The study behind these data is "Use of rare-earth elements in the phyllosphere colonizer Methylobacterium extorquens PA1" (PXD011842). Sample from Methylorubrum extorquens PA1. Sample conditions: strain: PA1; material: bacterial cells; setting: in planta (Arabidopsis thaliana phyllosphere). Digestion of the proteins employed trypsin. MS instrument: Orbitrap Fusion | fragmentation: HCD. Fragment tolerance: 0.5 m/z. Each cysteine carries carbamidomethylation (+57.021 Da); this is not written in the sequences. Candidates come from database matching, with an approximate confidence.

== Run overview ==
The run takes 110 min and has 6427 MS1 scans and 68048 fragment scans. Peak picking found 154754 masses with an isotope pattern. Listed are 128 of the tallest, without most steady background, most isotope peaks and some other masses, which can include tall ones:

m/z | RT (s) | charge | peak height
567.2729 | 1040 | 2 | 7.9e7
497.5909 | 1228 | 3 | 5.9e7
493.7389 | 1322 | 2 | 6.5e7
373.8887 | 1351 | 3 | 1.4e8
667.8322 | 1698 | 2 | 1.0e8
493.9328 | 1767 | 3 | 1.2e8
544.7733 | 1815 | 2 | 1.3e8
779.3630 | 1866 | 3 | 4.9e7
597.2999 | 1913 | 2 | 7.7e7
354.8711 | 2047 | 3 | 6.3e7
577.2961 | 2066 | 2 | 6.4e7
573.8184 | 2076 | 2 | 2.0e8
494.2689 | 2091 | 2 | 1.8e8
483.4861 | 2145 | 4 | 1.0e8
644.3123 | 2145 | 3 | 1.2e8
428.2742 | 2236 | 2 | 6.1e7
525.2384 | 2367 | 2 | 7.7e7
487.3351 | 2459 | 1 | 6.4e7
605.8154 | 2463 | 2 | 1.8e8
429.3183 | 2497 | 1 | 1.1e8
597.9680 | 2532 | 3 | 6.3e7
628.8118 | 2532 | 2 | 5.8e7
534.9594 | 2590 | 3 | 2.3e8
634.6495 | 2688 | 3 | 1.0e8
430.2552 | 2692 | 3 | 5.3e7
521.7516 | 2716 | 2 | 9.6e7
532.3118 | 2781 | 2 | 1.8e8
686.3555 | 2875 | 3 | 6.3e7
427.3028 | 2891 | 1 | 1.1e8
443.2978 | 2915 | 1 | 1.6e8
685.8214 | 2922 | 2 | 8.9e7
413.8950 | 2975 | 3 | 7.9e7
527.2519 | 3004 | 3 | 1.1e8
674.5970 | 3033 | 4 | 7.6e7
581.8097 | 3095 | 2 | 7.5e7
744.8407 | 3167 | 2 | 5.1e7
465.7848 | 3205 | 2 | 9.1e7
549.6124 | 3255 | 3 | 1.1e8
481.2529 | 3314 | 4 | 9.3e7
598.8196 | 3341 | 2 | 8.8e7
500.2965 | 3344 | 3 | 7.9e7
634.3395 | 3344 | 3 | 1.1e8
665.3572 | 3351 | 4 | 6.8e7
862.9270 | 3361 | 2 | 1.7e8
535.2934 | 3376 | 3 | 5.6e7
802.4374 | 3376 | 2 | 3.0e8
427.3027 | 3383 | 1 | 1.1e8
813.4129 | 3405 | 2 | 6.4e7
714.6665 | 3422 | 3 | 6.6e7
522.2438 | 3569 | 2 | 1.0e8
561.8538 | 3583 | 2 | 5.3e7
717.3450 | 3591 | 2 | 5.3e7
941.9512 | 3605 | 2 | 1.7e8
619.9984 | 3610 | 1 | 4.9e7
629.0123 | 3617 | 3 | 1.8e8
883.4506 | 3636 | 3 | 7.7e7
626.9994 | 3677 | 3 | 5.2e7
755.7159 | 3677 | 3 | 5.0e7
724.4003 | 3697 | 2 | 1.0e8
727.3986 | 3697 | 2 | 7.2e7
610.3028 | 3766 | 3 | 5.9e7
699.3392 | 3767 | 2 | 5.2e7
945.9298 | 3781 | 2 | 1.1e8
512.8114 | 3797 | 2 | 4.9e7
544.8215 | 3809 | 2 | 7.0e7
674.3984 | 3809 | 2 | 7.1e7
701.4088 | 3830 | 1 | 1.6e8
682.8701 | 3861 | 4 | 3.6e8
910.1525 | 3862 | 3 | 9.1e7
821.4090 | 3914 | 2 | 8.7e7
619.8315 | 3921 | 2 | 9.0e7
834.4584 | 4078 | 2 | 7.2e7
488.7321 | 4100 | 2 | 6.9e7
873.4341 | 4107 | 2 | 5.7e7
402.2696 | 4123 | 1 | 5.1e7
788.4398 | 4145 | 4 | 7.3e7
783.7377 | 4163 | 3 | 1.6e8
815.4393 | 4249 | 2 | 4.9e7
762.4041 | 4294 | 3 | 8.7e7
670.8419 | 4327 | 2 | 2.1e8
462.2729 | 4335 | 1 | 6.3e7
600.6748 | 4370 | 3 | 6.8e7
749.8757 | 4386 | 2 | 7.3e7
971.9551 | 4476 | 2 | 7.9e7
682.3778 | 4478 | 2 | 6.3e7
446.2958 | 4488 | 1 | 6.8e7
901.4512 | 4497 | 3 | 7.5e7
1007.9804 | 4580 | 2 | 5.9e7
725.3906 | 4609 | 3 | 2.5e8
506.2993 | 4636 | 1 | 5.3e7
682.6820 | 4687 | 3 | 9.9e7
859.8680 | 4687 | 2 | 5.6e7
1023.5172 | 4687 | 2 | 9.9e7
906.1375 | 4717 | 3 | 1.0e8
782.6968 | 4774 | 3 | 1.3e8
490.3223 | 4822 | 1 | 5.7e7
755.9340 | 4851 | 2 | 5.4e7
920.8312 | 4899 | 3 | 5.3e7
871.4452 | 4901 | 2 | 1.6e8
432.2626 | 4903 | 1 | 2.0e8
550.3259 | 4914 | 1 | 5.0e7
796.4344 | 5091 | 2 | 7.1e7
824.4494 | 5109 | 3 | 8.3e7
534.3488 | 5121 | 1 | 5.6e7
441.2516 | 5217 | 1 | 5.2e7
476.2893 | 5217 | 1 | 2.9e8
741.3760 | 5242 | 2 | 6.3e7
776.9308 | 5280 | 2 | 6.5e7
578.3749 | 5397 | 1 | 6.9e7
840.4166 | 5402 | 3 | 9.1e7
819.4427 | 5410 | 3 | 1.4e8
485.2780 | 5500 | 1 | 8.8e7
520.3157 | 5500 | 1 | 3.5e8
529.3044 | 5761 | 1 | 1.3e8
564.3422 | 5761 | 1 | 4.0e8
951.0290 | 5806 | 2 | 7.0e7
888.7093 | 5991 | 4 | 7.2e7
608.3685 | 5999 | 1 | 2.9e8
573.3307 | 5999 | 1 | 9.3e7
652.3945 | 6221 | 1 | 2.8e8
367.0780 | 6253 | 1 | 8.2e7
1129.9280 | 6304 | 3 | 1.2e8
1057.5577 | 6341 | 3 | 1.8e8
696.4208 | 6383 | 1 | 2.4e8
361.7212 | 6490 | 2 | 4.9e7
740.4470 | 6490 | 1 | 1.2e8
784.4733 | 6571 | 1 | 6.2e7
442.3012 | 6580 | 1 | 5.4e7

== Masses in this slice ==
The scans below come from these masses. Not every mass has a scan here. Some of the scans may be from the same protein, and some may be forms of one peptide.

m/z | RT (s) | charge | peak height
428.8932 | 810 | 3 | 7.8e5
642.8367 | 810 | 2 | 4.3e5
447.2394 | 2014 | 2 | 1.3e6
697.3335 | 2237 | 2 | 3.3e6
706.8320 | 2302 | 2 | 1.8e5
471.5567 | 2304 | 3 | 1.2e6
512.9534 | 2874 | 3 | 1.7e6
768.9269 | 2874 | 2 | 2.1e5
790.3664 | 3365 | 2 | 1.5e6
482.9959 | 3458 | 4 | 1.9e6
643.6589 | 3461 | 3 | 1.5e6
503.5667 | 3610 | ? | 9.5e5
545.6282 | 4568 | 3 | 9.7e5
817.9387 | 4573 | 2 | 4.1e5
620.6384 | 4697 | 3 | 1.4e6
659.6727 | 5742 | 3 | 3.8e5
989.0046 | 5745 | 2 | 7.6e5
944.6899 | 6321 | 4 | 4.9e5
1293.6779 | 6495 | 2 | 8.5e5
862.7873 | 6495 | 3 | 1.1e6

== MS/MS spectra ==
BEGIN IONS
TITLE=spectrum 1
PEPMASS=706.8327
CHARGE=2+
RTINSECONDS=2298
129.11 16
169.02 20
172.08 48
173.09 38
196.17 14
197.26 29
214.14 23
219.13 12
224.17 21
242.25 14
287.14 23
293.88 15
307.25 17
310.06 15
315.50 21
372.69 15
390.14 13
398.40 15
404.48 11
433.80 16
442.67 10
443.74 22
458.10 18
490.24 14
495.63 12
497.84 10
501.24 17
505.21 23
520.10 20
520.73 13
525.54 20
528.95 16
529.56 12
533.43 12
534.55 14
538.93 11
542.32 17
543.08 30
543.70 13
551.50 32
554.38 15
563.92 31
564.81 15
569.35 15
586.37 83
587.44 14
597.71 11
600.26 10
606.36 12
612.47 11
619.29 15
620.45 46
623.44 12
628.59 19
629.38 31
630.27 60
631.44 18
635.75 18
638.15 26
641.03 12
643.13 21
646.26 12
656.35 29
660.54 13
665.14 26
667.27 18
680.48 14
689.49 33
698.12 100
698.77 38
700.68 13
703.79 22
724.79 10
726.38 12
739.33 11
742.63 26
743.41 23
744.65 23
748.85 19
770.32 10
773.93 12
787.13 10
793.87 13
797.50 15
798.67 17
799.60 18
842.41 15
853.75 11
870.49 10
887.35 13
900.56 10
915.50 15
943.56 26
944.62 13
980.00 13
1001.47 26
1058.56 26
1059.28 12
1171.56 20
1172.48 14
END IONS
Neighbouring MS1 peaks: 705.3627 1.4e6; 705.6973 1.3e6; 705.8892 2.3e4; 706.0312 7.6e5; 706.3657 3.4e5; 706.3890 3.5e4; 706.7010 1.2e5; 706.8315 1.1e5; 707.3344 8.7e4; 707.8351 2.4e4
Call: QLIGDDEHGWSR (90%)
From: Phosphoenolpyruvate carboxykinase (ATP) (pckA, A9W382, Methylorubrum extorquens)
Peaks accounted for: {"a2": 214.14, "b2-H2O": 224.17, "b2": 242.25, "y4": 505.21, "y10++": 586.37, "precursor-H2O++": 698.12, "precursor-NH3++": 698.77, "y8": 1001.47, "y9": 1058.56, "y10": 1171.56, "y10 isotope": 1172.48}

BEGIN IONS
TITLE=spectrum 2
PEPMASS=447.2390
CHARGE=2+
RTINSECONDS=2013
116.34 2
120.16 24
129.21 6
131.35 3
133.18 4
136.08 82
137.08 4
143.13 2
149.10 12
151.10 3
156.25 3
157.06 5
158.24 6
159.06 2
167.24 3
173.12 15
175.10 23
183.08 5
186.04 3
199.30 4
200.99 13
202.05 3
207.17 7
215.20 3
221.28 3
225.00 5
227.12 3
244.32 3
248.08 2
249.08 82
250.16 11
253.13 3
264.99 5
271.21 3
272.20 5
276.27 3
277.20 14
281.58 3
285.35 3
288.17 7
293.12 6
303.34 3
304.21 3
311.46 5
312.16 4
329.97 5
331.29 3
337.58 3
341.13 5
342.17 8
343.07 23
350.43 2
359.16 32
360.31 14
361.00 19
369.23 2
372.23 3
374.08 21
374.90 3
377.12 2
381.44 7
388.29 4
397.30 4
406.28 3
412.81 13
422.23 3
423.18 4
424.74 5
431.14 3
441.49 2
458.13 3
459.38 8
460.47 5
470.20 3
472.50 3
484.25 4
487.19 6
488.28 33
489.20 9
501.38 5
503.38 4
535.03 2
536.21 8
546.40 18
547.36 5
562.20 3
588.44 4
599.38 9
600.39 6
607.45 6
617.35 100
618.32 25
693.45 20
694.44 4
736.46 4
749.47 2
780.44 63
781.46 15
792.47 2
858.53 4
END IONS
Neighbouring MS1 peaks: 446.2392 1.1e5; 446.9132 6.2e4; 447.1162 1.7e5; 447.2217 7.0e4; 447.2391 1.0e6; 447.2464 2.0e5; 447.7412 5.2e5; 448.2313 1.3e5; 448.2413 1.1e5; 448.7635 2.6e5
Call: LYEEALR (99%)
From: Phosphoenolpyruvate carboxykinase (ATP) (pckA, A9W382, Methylorubrum extorquens)
Peaks accounted for: {"Y immonium": 136.08, "y1": 175.10, "a2": 249.08, "y2-NH3": 271.21, "b2": 277.20, "y2": 288.17, "y3": 359.16, "b3-H2O": 388.29, "b3": 406.28, "y4": 488.28, "y4 isotope": 489.20, "y5-H2O": 599.38, "y5": 617.35, "y5 isotope": 618.32, "y6": 780.44, "y6 isotope": 781.46}

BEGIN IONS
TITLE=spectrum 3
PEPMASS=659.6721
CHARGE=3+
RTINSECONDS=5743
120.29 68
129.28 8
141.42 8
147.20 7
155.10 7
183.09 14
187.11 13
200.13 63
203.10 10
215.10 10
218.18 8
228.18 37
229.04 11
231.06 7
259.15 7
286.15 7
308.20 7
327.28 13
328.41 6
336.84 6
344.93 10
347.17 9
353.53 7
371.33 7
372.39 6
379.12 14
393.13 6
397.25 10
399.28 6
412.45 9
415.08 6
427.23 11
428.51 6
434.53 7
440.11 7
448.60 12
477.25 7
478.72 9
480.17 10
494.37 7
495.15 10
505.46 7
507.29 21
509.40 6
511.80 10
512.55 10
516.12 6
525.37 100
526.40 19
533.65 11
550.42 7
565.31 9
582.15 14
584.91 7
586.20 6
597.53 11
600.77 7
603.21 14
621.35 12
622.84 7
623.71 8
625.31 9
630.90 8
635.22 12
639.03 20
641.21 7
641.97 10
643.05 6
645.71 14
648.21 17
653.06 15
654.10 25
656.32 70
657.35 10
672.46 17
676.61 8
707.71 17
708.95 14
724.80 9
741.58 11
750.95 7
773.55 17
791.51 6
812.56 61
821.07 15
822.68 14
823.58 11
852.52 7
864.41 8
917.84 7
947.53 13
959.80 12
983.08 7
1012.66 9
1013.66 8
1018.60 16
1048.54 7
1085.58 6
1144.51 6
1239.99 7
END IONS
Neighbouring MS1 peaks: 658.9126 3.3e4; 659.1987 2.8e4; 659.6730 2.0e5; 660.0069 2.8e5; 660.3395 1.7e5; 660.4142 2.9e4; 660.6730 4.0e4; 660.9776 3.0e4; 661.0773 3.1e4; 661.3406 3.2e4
Call: NIVMLTCDAFGVMPPIAK (99%)
From: Phosphoenolpyruvate carboxykinase (ATP) (pckA, A9W382, Methylorubrum extorquens)
Peaks accounted for: {"F immonium": 120.29, "y1": 147.20, "a2 or y2-H2O": 200.13, "y2": 218.18, "b2": 228.18, "b3": 327.28, "y5": 525.37, "y5 isotope": 526.40, "y6": 656.32, "y6 isotope": 657.35, "b6": 672.46, "y8": 812.56, "b8": 947.53, "b9": 1018.60}

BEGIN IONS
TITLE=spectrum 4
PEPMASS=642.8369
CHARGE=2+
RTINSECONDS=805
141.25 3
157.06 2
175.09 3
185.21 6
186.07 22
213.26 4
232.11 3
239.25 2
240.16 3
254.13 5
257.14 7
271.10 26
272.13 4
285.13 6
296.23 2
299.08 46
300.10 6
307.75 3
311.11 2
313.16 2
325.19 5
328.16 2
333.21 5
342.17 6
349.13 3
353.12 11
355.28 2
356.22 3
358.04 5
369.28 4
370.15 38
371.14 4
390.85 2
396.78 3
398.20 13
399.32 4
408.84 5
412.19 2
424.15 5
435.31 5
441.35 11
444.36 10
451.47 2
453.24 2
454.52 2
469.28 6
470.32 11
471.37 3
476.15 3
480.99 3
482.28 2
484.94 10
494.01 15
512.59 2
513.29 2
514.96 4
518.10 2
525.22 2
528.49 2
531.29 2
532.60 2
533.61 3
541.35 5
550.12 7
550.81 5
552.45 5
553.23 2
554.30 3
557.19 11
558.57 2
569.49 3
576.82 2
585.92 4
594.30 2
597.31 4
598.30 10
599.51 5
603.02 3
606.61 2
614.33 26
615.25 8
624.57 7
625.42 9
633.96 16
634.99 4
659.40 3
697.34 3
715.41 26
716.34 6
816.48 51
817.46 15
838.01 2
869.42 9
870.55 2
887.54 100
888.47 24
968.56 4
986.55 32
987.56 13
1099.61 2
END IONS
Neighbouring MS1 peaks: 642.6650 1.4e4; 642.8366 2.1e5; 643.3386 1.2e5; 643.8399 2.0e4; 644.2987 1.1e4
Call: GGALVATTGSHTGR (99%)
From: Phosphoenolpyruvate carboxykinase (ATP) (pckA, A9W382, Methylorubrum extorquens)
Peaks accounted for: {"y1-H2O": 157.06, "y1": 175.09, "b3": 186.07, "y2": 232.11, "b4": 299.08, "y3": 333.21, "b5": 398.20, "b5 isotope": 399.32, "a6": 441.35, "y9++": 444.36, "y4-NH3": 453.24, "b6": 469.28, "y4": 470.32, "y4 isotope": 471.37, "y10-H2O++": 484.94, "y10++": 494.01, "y5": 557.19, "y6-NH3": 597.31, "y6": 614.33, "y6 isotope": 615.25, "precursor-H2O++": 633.96, "y7-H2O": 697.34, "y7": 715.41, "y7 isotope": 716.34, "y8": 816.48, "y8 isotope": 817.46, "y9-H2O": 869.42, "y9-H2O isotope": 870.55, "y9": 887.54, "y9 isotope": 888.47, "y10-H2O": 968.56, "y10": 986.55, "y10 isotope": 987.56, "y11": 1099.61}

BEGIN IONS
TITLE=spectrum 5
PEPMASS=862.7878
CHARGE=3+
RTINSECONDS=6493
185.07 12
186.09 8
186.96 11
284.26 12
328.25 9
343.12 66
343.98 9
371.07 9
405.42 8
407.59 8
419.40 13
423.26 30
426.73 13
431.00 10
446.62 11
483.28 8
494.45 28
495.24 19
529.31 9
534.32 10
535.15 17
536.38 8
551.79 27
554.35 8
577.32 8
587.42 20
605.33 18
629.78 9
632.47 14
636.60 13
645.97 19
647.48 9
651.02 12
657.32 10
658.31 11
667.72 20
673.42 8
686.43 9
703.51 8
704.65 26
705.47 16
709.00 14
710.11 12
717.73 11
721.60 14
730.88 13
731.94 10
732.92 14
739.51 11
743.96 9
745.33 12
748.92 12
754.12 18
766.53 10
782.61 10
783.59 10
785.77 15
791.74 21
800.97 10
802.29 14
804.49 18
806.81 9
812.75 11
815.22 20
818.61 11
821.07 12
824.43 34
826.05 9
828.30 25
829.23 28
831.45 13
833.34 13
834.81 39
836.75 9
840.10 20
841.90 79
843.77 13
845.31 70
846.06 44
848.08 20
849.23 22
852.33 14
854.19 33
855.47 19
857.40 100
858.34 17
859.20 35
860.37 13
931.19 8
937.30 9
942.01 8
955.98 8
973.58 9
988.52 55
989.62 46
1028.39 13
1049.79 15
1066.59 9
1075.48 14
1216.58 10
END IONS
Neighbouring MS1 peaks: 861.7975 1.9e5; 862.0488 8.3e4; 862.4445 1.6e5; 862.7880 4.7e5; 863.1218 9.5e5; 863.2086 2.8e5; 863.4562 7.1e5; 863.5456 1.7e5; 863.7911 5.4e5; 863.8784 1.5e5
Call: ADLAAYVPELTIIDLPSFQADPAR (99%)
From: Phosphoenolpyruvate carboxykinase (ATP) (pckA, A9W382, Methylorubrum extorquens)
Peaks accounted for: {"b2": 186.96, "y3": 343.12, "y5": 529.31, "b6": 605.33, "y6": 657.32, "y7": 804.49, "y15++": 829.23, "y17++": 942.01, "y9": 988.52, "y11": 1216.58}

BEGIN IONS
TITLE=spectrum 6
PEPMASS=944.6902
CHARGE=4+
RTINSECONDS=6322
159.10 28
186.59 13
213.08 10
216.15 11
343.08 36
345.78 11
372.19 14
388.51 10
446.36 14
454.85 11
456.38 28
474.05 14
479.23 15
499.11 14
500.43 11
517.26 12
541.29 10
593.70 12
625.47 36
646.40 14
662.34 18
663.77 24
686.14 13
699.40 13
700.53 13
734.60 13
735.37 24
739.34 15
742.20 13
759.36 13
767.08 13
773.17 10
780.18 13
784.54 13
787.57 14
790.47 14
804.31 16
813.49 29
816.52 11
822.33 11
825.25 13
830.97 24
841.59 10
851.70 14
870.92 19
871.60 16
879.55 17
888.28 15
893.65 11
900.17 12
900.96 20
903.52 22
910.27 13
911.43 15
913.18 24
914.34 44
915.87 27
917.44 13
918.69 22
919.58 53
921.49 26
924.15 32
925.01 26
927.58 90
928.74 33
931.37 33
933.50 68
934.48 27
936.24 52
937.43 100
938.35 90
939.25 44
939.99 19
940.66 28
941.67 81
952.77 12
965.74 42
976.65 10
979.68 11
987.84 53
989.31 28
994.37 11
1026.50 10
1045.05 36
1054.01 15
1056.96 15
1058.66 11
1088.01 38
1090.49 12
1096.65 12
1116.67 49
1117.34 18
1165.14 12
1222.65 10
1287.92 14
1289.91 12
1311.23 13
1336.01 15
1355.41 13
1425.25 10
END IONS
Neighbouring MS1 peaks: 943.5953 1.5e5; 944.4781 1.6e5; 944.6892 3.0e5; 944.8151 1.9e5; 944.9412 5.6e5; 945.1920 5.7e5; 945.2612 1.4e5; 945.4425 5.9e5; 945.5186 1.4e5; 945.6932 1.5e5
Call: DAGTENEIWWDNNGSITPDQFATLLDDFRAHAR (60%)
From: Phosphoenolpyruvate carboxykinase (ATP) (pckA, A9W382, Methylorubrum extorquens), if the peptide is right
Peaks accounted for: {"W immonium": 159.10, "a3": 216.15, "b5": 474.05, "y16+++": 625.47, "y13++": 767.08, "y16++": 937.43, "y17++": 987.84, "b19++": 1058.66, "y19++": 1088.01, "y23++": 1287.92}

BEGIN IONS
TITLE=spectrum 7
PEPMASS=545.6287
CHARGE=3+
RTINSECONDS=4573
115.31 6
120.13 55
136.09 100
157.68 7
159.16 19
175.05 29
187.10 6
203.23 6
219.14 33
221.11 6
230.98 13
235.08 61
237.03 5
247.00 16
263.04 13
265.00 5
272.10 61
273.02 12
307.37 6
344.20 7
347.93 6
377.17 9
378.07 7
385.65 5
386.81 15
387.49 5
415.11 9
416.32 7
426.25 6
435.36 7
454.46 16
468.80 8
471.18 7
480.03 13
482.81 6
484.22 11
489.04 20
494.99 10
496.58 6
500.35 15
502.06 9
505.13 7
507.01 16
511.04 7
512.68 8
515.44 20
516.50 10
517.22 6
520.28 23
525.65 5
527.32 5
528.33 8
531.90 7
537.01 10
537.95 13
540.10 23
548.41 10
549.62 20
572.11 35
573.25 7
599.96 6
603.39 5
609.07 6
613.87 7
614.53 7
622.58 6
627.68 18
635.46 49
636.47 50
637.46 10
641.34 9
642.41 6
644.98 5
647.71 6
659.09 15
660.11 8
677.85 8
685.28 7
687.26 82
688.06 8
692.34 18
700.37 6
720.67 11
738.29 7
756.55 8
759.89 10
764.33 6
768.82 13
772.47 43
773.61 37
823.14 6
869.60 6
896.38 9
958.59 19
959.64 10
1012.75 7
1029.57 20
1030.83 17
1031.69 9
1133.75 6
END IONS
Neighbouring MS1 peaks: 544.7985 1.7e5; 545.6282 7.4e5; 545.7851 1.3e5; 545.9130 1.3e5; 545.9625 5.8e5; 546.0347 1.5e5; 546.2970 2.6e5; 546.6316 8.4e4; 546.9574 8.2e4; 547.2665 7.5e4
Call: VYTELAWHSLFIR (99%)
From: Phosphoenolpyruvate carboxykinase (ATP) (pckA, A9W382, Methylorubrum extorquens)
Peaks accounted for: {"F immonium": 120.13, "Y immonium": 136.09, "W immonium": 159.16, "y1": 175.05, "a2": 235.08, "b2": 263.04, "y6++": 386.81, "y3": 435.36, "y7++": 480.03, "y8++": 515.44, "y4": 548.41, "y9++": 572.11, "y5": 635.46, "y10++": 636.47, "y11++": 687.26, "y12++": 768.82, "y6": 772.47, "y7": 958.59, "y7 isotope": 959.64, "y8": 1029.57}

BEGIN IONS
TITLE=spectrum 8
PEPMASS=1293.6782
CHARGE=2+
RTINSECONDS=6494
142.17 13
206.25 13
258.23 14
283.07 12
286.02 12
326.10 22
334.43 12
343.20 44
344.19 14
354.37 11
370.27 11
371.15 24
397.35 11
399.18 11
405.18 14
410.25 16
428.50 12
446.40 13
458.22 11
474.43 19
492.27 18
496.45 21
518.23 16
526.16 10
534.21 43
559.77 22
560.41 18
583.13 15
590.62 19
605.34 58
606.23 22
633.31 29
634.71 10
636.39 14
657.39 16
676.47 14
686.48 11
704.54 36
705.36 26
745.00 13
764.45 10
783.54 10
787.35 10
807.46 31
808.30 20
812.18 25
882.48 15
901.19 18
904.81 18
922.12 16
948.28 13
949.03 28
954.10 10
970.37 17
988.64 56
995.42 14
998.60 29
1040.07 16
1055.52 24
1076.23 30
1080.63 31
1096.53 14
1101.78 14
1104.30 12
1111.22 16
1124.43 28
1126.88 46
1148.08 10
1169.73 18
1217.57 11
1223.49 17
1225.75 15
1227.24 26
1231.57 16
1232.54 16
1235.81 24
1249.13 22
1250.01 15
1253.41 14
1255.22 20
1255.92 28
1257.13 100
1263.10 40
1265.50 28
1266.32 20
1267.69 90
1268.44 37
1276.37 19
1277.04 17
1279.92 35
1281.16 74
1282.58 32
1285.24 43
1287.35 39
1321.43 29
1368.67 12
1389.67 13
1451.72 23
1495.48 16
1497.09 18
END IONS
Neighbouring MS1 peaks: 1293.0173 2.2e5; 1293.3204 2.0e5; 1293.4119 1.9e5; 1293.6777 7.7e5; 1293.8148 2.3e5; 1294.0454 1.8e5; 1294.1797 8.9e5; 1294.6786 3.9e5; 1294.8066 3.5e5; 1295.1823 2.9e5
Same neutral mass as scan 5, at another charge and at about the same time. The peaks in common include that scan's b6, y3, y6 and y9.
Call: ADLAAYVPELTIIDLPSFQADPAR (90%)
From: Phosphoenolpyruvate carboxykinase (ATP) (pckA, A9W382, Methylorubrum extorquens)
Peaks accounted for: {"y3": 343.20, "b4": 371.15, "y4": 458.22, "b6": 605.34, "b6 isotope": 606.23, "y6": 657.39, "a7": 676.47, "b7-H2O": 686.48, "b7": 704.54, "b8-H2O": 783.54, "y9": 988.64, "y10": 1101.78}

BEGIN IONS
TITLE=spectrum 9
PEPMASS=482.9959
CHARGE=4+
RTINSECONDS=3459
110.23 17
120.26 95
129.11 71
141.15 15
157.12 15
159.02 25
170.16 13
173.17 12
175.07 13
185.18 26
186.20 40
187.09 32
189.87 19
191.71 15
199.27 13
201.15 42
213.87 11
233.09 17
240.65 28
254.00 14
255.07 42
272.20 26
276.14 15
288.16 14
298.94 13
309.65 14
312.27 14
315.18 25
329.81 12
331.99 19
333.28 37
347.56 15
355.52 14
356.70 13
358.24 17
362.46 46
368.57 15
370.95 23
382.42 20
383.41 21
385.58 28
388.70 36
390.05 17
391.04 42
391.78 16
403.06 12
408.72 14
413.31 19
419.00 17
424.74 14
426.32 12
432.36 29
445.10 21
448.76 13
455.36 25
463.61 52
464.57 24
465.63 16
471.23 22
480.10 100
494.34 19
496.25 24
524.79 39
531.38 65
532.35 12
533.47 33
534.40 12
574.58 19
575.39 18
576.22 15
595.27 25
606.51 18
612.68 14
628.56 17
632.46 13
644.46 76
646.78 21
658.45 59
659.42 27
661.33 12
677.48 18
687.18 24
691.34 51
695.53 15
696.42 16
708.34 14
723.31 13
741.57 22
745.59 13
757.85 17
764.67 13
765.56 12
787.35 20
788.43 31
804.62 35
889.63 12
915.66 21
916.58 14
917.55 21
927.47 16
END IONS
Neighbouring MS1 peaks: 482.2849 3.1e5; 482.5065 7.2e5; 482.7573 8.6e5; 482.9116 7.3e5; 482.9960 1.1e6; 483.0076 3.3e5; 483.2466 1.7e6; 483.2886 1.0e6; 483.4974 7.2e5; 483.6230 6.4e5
Call: GKELFAQDLFGGADPAHR (99%)
From: Phosphoenolpyruvate carboxykinase (ATP) (pckA, A9W382, Methylorubrum extorquens)
Peaks accounted for: {"H immonium": 110.23, "F immonium": 120.26, "y1": 175.07, "b2": 186.20, "y2": 312.27, "b3": 315.18, "y7++": 362.46, "y3": 383.41, "y4": 480.10, "y5": 595.27, "b12++": 632.46, "y7": 723.31, "y9": 927.47}

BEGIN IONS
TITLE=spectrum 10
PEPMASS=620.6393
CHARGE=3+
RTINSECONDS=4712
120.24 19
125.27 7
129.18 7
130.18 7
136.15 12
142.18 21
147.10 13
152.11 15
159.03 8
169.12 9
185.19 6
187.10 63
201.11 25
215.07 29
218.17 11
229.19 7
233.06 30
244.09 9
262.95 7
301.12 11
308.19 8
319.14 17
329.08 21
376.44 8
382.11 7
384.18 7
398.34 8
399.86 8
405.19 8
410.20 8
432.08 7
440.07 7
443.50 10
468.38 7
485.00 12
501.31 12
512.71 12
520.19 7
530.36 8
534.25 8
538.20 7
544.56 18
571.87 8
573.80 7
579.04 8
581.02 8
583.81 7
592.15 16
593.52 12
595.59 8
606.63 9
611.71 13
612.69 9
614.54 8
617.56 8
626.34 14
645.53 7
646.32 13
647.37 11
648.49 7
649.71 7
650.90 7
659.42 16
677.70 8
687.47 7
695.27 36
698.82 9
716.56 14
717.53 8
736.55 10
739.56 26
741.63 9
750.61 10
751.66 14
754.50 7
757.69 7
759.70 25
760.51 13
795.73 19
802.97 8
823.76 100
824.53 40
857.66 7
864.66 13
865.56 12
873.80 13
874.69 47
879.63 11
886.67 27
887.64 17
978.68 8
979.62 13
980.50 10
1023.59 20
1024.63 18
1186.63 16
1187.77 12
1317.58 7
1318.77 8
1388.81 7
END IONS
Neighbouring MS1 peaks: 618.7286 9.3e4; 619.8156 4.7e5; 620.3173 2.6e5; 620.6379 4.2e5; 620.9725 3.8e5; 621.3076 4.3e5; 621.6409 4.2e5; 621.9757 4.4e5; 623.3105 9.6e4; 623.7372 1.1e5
Call: LTGAEAMYHFLSGYTAK (99%)
From: Phosphoenolpyruvate carboxykinase (ATP) (pckA, A9W382, Methylorubrum extorquens)
Peaks accounted for: {"F immonium": 120.24, "y1-H2O": 129.18, "Y immonium": 136.15, "y1": 147.10, "a2": 187.10, "y2-NH3": 201.11, "b2": 215.07, "y2": 218.17, "a3": 244.09, "y3-H2O": 301.12, "y3": 319.14, "b8-H2O++": 410.20, "y11+++": 440.07, "y9++": 512.71, "y6": 626.34, "a7": 646.32, "y11++": 659.42, "y12++": 695.27, "y7": 739.56, "y13++": 759.70, "y15++": 823.76, "b16++": 857.66, "y16++": 873.80, "y8": 886.67, "y8 isotope": 887.64, "y9": 1023.59, "y10": 1186.63, "y10 isotope": 1187.77, "y11": 1317.58, "y12": 1388.81}

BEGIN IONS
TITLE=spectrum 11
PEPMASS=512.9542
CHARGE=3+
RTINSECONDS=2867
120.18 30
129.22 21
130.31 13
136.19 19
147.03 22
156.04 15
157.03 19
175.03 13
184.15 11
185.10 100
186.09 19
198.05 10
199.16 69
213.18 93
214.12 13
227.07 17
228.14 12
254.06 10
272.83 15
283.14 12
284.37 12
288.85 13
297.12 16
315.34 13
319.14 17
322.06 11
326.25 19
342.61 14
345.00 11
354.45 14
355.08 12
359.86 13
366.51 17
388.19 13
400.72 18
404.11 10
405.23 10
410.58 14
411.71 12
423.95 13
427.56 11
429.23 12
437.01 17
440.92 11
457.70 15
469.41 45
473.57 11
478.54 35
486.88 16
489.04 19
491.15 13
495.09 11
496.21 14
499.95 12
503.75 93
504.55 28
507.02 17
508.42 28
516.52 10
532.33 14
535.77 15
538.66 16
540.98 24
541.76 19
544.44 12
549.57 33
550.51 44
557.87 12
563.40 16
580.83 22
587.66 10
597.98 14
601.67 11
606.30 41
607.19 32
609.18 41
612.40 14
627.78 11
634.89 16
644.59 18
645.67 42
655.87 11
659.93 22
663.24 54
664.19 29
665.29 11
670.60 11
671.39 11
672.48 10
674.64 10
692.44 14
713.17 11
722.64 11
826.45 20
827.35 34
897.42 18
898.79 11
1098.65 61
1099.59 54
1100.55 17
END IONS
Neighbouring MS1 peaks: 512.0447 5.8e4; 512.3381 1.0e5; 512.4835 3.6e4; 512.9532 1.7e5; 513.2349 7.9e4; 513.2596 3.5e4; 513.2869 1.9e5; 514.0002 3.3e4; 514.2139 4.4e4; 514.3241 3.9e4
Call: IVLIGGSAYAGEMKK (99%)
From: Phosphoenolpyruvate carboxykinase (ATP) (pckA, A9W382, Methylorubrum extorquens)
Peaks accounted for: {"Y immonium": 136.19, "y1": 147.03, "a2": 185.10, "b2": 213.18, "b3": 326.25, "y3-H2O": 388.19, "b10++": 473.57, "b5": 496.21, "y11++": 549.57, "y12++": 606.30, "y6": 663.24, "y6 isotope": 664.19, "y7": 826.45, "y8": 897.42, "y11": 1098.65}

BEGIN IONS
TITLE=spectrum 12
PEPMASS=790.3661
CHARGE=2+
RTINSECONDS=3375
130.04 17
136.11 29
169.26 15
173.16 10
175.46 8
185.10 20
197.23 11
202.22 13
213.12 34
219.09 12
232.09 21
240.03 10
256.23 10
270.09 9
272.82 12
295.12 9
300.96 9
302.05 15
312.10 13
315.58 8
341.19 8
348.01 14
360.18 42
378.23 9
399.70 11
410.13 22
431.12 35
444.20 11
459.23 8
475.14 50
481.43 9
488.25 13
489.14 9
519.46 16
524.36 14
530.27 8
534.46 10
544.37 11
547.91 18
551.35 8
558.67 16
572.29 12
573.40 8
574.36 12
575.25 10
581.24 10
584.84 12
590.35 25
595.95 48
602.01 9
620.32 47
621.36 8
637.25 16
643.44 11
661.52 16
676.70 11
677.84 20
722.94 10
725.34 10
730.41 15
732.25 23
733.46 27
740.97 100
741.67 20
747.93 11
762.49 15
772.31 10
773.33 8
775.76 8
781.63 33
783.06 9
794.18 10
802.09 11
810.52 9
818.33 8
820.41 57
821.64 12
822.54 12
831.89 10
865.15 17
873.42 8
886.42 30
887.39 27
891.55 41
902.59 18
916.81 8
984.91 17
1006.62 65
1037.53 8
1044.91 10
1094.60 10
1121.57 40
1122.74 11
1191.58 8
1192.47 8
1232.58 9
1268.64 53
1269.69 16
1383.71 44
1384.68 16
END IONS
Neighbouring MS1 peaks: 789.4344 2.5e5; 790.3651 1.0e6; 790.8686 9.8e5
Call: VPDFDDASLTENTR (99%)
From: Phosphoenolpyruvate carboxykinase (ATP) (pckA, A9W382, Methylorubrum extorquens)
Peaks accounted for: {"a2": 169.26, "b2": 197.23, "b3": 312.10, "b4": 459.23, "y4": 519.46, "b5": 574.36, "y5": 620.32, "y5 isotope": 621.36, "y6": 733.46, "y13++": 740.97, "precursor-H2O++": 781.63, "y7": 820.41, "y8": 891.55, "y9": 1006.62, "y10": 1121.57, "y10 isotope": 1122.74, "y11": 1268.64, "y11 isotope": 1269.69, "y12": 1383.71, "y12 isotope": 1384.68}

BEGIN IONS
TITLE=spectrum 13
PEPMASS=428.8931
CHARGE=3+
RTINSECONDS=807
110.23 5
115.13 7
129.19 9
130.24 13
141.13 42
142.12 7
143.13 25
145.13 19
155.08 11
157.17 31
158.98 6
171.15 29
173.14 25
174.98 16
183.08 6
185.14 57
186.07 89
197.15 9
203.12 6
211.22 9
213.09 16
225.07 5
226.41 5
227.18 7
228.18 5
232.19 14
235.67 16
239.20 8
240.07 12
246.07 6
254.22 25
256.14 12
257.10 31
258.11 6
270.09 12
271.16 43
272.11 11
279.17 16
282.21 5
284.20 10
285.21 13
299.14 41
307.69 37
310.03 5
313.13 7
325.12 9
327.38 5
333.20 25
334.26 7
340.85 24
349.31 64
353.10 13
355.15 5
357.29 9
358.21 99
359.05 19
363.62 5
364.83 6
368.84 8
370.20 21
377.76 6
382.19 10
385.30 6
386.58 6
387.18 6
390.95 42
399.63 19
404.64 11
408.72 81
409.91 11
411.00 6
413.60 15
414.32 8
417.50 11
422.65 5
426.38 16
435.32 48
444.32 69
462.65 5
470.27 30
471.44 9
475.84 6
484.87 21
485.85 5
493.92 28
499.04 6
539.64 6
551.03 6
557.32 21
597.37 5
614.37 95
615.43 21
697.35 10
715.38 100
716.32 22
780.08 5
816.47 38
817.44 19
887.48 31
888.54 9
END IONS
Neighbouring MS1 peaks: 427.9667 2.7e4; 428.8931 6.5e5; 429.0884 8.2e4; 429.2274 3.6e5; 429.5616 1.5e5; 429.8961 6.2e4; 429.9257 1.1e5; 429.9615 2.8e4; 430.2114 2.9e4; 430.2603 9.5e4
Same neutral mass as scan 4, in a different charge state and at about the same time. Recurring here: that scan's y4, y5, y6, y7, y8, y9, y9++ and y10++.
Call: GGALVATTGSHTGR (99%)
From: Phosphoenolpyruvate carboxykinase (ATP) (pckA, A9W382, Methylorubrum extorquens)
Peaks accounted for: {"H immonium": 110.23, "b2": 115.13, "y1-H2O": 157.17, "b3": 186.07, "y2": 232.19, "y5++": 279.17, "b4": 299.14, "y6++": 307.69, "y3": 333.20, "y7++": 358.21, "b9++": 364.83, "y12+++": 390.95, "y9++": 444.32, "y4": 470.27, "y4 isotope": 471.44, "y10++": 493.92, "y5": 557.32, "y6": 614.37, "y6 isotope": 615.43, "y7": 715.38, "y7 isotope": 716.32, "y8": 816.47, "y8 isotope": 817.44, "y9": 887.48, "y9 isotope": 888.54}

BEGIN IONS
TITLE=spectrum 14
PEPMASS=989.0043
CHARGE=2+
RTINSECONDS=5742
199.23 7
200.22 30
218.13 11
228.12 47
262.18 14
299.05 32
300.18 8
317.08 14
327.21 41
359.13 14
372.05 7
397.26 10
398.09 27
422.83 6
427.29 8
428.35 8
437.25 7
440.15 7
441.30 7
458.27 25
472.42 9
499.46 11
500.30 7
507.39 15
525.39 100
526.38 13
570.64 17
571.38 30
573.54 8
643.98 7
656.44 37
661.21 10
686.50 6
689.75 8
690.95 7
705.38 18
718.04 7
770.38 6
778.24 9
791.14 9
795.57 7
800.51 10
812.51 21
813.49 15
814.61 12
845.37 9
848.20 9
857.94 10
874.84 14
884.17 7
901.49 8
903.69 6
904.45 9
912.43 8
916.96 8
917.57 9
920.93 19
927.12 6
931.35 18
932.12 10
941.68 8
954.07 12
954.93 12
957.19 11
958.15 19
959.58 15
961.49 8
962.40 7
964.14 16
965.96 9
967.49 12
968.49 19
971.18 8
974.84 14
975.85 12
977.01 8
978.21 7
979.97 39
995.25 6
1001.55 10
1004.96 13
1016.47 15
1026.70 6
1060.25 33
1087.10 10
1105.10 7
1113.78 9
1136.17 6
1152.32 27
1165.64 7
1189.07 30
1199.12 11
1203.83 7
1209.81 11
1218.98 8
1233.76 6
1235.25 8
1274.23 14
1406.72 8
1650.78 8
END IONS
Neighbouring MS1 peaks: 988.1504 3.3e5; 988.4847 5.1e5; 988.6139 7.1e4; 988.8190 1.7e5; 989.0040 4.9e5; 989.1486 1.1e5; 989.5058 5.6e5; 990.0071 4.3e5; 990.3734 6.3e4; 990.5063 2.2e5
Same neutral mass as scan 3, at another charge and at about the same time. Recurring here: that scan's b2, b3, y2, y5, y6 and y8.
Call: NIVMLTCDAFGVMPPIAK (99%)
From: Phosphoenolpyruvate carboxykinase (ATP) (pckA, A9W382, Methylorubrum extorquens)
Peaks accounted for: {"a2 or y2-H2O": 200.22, "y2": 218.13, "b2": 228.12, "a3": 299.05, "b3": 327.21, "y4": 428.35, "b4-H2O": 440.15, "b4": 458.27, "y5-H2O": 507.39, "y5": 525.39, "y5 isotope": 526.38, "b5": 571.38, "y11++": 573.54, "y6": 656.44, "y8-NH3": 795.57, "y8": 812.51, "y9": 959.58, "precursor-H2O++": 979.97, "b9-NH3": 1001.55, "b10": 1165.64, "y13": 1406.72, "y15": 1650.78}

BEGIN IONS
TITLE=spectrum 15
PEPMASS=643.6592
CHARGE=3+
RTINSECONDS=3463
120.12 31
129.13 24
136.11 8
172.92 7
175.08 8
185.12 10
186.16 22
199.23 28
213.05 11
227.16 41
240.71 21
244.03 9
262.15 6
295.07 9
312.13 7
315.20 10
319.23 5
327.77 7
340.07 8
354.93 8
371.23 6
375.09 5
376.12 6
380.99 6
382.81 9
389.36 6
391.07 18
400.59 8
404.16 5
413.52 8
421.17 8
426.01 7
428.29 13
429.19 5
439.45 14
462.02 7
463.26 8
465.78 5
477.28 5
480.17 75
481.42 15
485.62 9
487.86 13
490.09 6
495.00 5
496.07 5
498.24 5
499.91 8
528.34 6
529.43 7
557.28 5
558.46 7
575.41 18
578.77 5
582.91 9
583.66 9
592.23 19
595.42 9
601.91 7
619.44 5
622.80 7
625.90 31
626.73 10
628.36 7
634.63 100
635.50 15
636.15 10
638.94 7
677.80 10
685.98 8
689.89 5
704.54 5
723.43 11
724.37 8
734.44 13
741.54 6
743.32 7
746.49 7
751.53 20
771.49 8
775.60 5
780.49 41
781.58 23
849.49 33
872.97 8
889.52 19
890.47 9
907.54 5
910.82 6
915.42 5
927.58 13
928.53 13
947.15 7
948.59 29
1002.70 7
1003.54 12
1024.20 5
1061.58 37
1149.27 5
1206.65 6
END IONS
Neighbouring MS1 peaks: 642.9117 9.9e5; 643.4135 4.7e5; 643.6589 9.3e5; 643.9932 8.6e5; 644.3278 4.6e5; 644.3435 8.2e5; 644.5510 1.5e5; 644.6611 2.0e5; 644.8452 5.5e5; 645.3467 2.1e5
The same neutral mass as scan 9, at another charge and at about the same time. Shared peaks include scan 9's b2, b3, y1, y4, y5, y7 and y9.
Call: GKELFAQDLFGGADPAHR (99%)
From: Phosphoenolpyruvate carboxykinase (ATP) (pckA, A9W382, Methylorubrum extorquens)
Peaks accounted for: {"F immonium": 120.12, "y1": 175.08, "b2": 186.16, "y4++": 240.71, "b3": 315.20, "b4": 428.29, "b4 isotope": 429.19, "y4-NH3": 463.26, "y4": 480.17, "b5": 575.41, "y5": 595.42, "b6-H2O": 628.36, "y13++": 677.80, "y7": 723.43, "a7": 746.49, "y14++": 751.53, "y8": 780.49, "y8 isotope": 781.58, "b8": 889.52, "b8 isotope": 890.47, "y9": 927.58, "b9": 1002.70, "b11": 1206.65}

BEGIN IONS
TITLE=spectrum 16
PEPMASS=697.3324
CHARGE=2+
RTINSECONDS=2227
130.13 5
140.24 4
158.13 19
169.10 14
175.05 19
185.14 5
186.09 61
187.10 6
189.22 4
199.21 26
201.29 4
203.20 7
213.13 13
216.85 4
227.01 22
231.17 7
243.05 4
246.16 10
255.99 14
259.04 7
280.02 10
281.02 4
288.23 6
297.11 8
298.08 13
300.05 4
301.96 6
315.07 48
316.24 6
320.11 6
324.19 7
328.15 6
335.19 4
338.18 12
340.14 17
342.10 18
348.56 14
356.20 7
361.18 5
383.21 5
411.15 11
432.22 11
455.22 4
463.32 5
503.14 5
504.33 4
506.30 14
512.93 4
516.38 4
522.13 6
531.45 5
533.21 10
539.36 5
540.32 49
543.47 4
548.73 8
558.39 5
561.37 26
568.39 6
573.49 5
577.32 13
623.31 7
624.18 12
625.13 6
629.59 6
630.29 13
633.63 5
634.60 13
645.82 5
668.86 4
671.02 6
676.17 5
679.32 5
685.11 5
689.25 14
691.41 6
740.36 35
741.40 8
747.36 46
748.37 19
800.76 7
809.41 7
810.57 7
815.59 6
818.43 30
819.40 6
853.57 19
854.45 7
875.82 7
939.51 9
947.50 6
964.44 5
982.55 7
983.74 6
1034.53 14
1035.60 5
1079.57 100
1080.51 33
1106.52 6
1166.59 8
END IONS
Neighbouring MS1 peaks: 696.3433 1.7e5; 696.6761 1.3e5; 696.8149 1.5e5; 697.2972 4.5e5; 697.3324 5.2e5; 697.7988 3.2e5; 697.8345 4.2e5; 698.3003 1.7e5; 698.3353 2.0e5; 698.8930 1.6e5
Call: NAEPEIYATTER (99%)
From: Phosphoenolpyruvate carboxykinase (ATP) (pckA, A9W382, Methylorubrum extorquens)
Peaks accounted for: {"a2 or y1-NH3": 158.13, "b2-NH3": 169.10, "y1": 175.05, "b2": 186.09, "b3-H2O": 297.11, "b3-NH3": 298.08, "b3": 315.07, "y4": 506.30, "y9++": 540.32, "y5": 577.32, "y6": 740.36, "y6 isotope": 741.40, "y7": 853.57, "y7 isotope": 854.45, "y8-H2O": 964.44, "y8": 982.55, "y8 isotope": 983.74, "y9": 1079.57, "y9 isotope": 1080.51}

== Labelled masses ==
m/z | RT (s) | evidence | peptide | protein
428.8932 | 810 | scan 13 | GGALVATTGSHTGR | pckA
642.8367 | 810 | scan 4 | GGALVATTGSHTGR | pckA
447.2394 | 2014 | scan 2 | LYEEALR | pckA
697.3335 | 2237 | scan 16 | NAEPEIYATTER | pckA
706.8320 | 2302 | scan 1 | QLIGDDEHGWSR | pckA
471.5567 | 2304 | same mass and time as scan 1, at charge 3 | QLIGDDEHGWSR | pckA
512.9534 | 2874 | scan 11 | IVLIGGSAYAGEMKK | pckA
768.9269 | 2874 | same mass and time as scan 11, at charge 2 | IVLIGGSAYAGEMKK | pckA
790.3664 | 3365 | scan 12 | VPDFDDASLTENTR | pckA
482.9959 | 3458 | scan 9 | GKELFAQDLFGGADPAHR | pckA
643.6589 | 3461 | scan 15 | GKELFAQDLFGGADPAHR | pckA
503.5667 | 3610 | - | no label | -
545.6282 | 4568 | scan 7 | VYTELAWHSLFIR | pckA
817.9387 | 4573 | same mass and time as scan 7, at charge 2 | VYTELAWHSLFIR | pckA
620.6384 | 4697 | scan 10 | LTGAEAMYHFLSGYTAK | pckA
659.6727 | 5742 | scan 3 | NIVMLTCDAFGVMPPIAK | pckA
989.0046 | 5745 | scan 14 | NIVMLTCDAFGVMPPIAK | pckA
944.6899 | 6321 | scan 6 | DAGTENEIWWDNNGSITPDQFATLLDDFRAHAR (uncertain) | pckA, if the peptide is right
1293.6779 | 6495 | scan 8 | ADLAAYVPELTIIDLPSFQADPAR | pckA
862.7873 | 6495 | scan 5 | ADLAAYVPELTIIDLPSFQADPAR | pckA

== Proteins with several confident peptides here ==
- Scans 1, 2, 3, 4, 5, 7, 8, 9, 10, 11, 12, 13, 14, 15 and 16: 11 peptides of Phosphoenolpyruvate carboxykinase (ATP) (pckA, A9W382, Methylorubrum extorquens). These scans cover residues 33-39, 48-61, 104-121, 126-138, 147-170, 187-201, 254-265, 285-296, 312-325 and 347-381 of its 539 residues. Scan 6 may belong here too.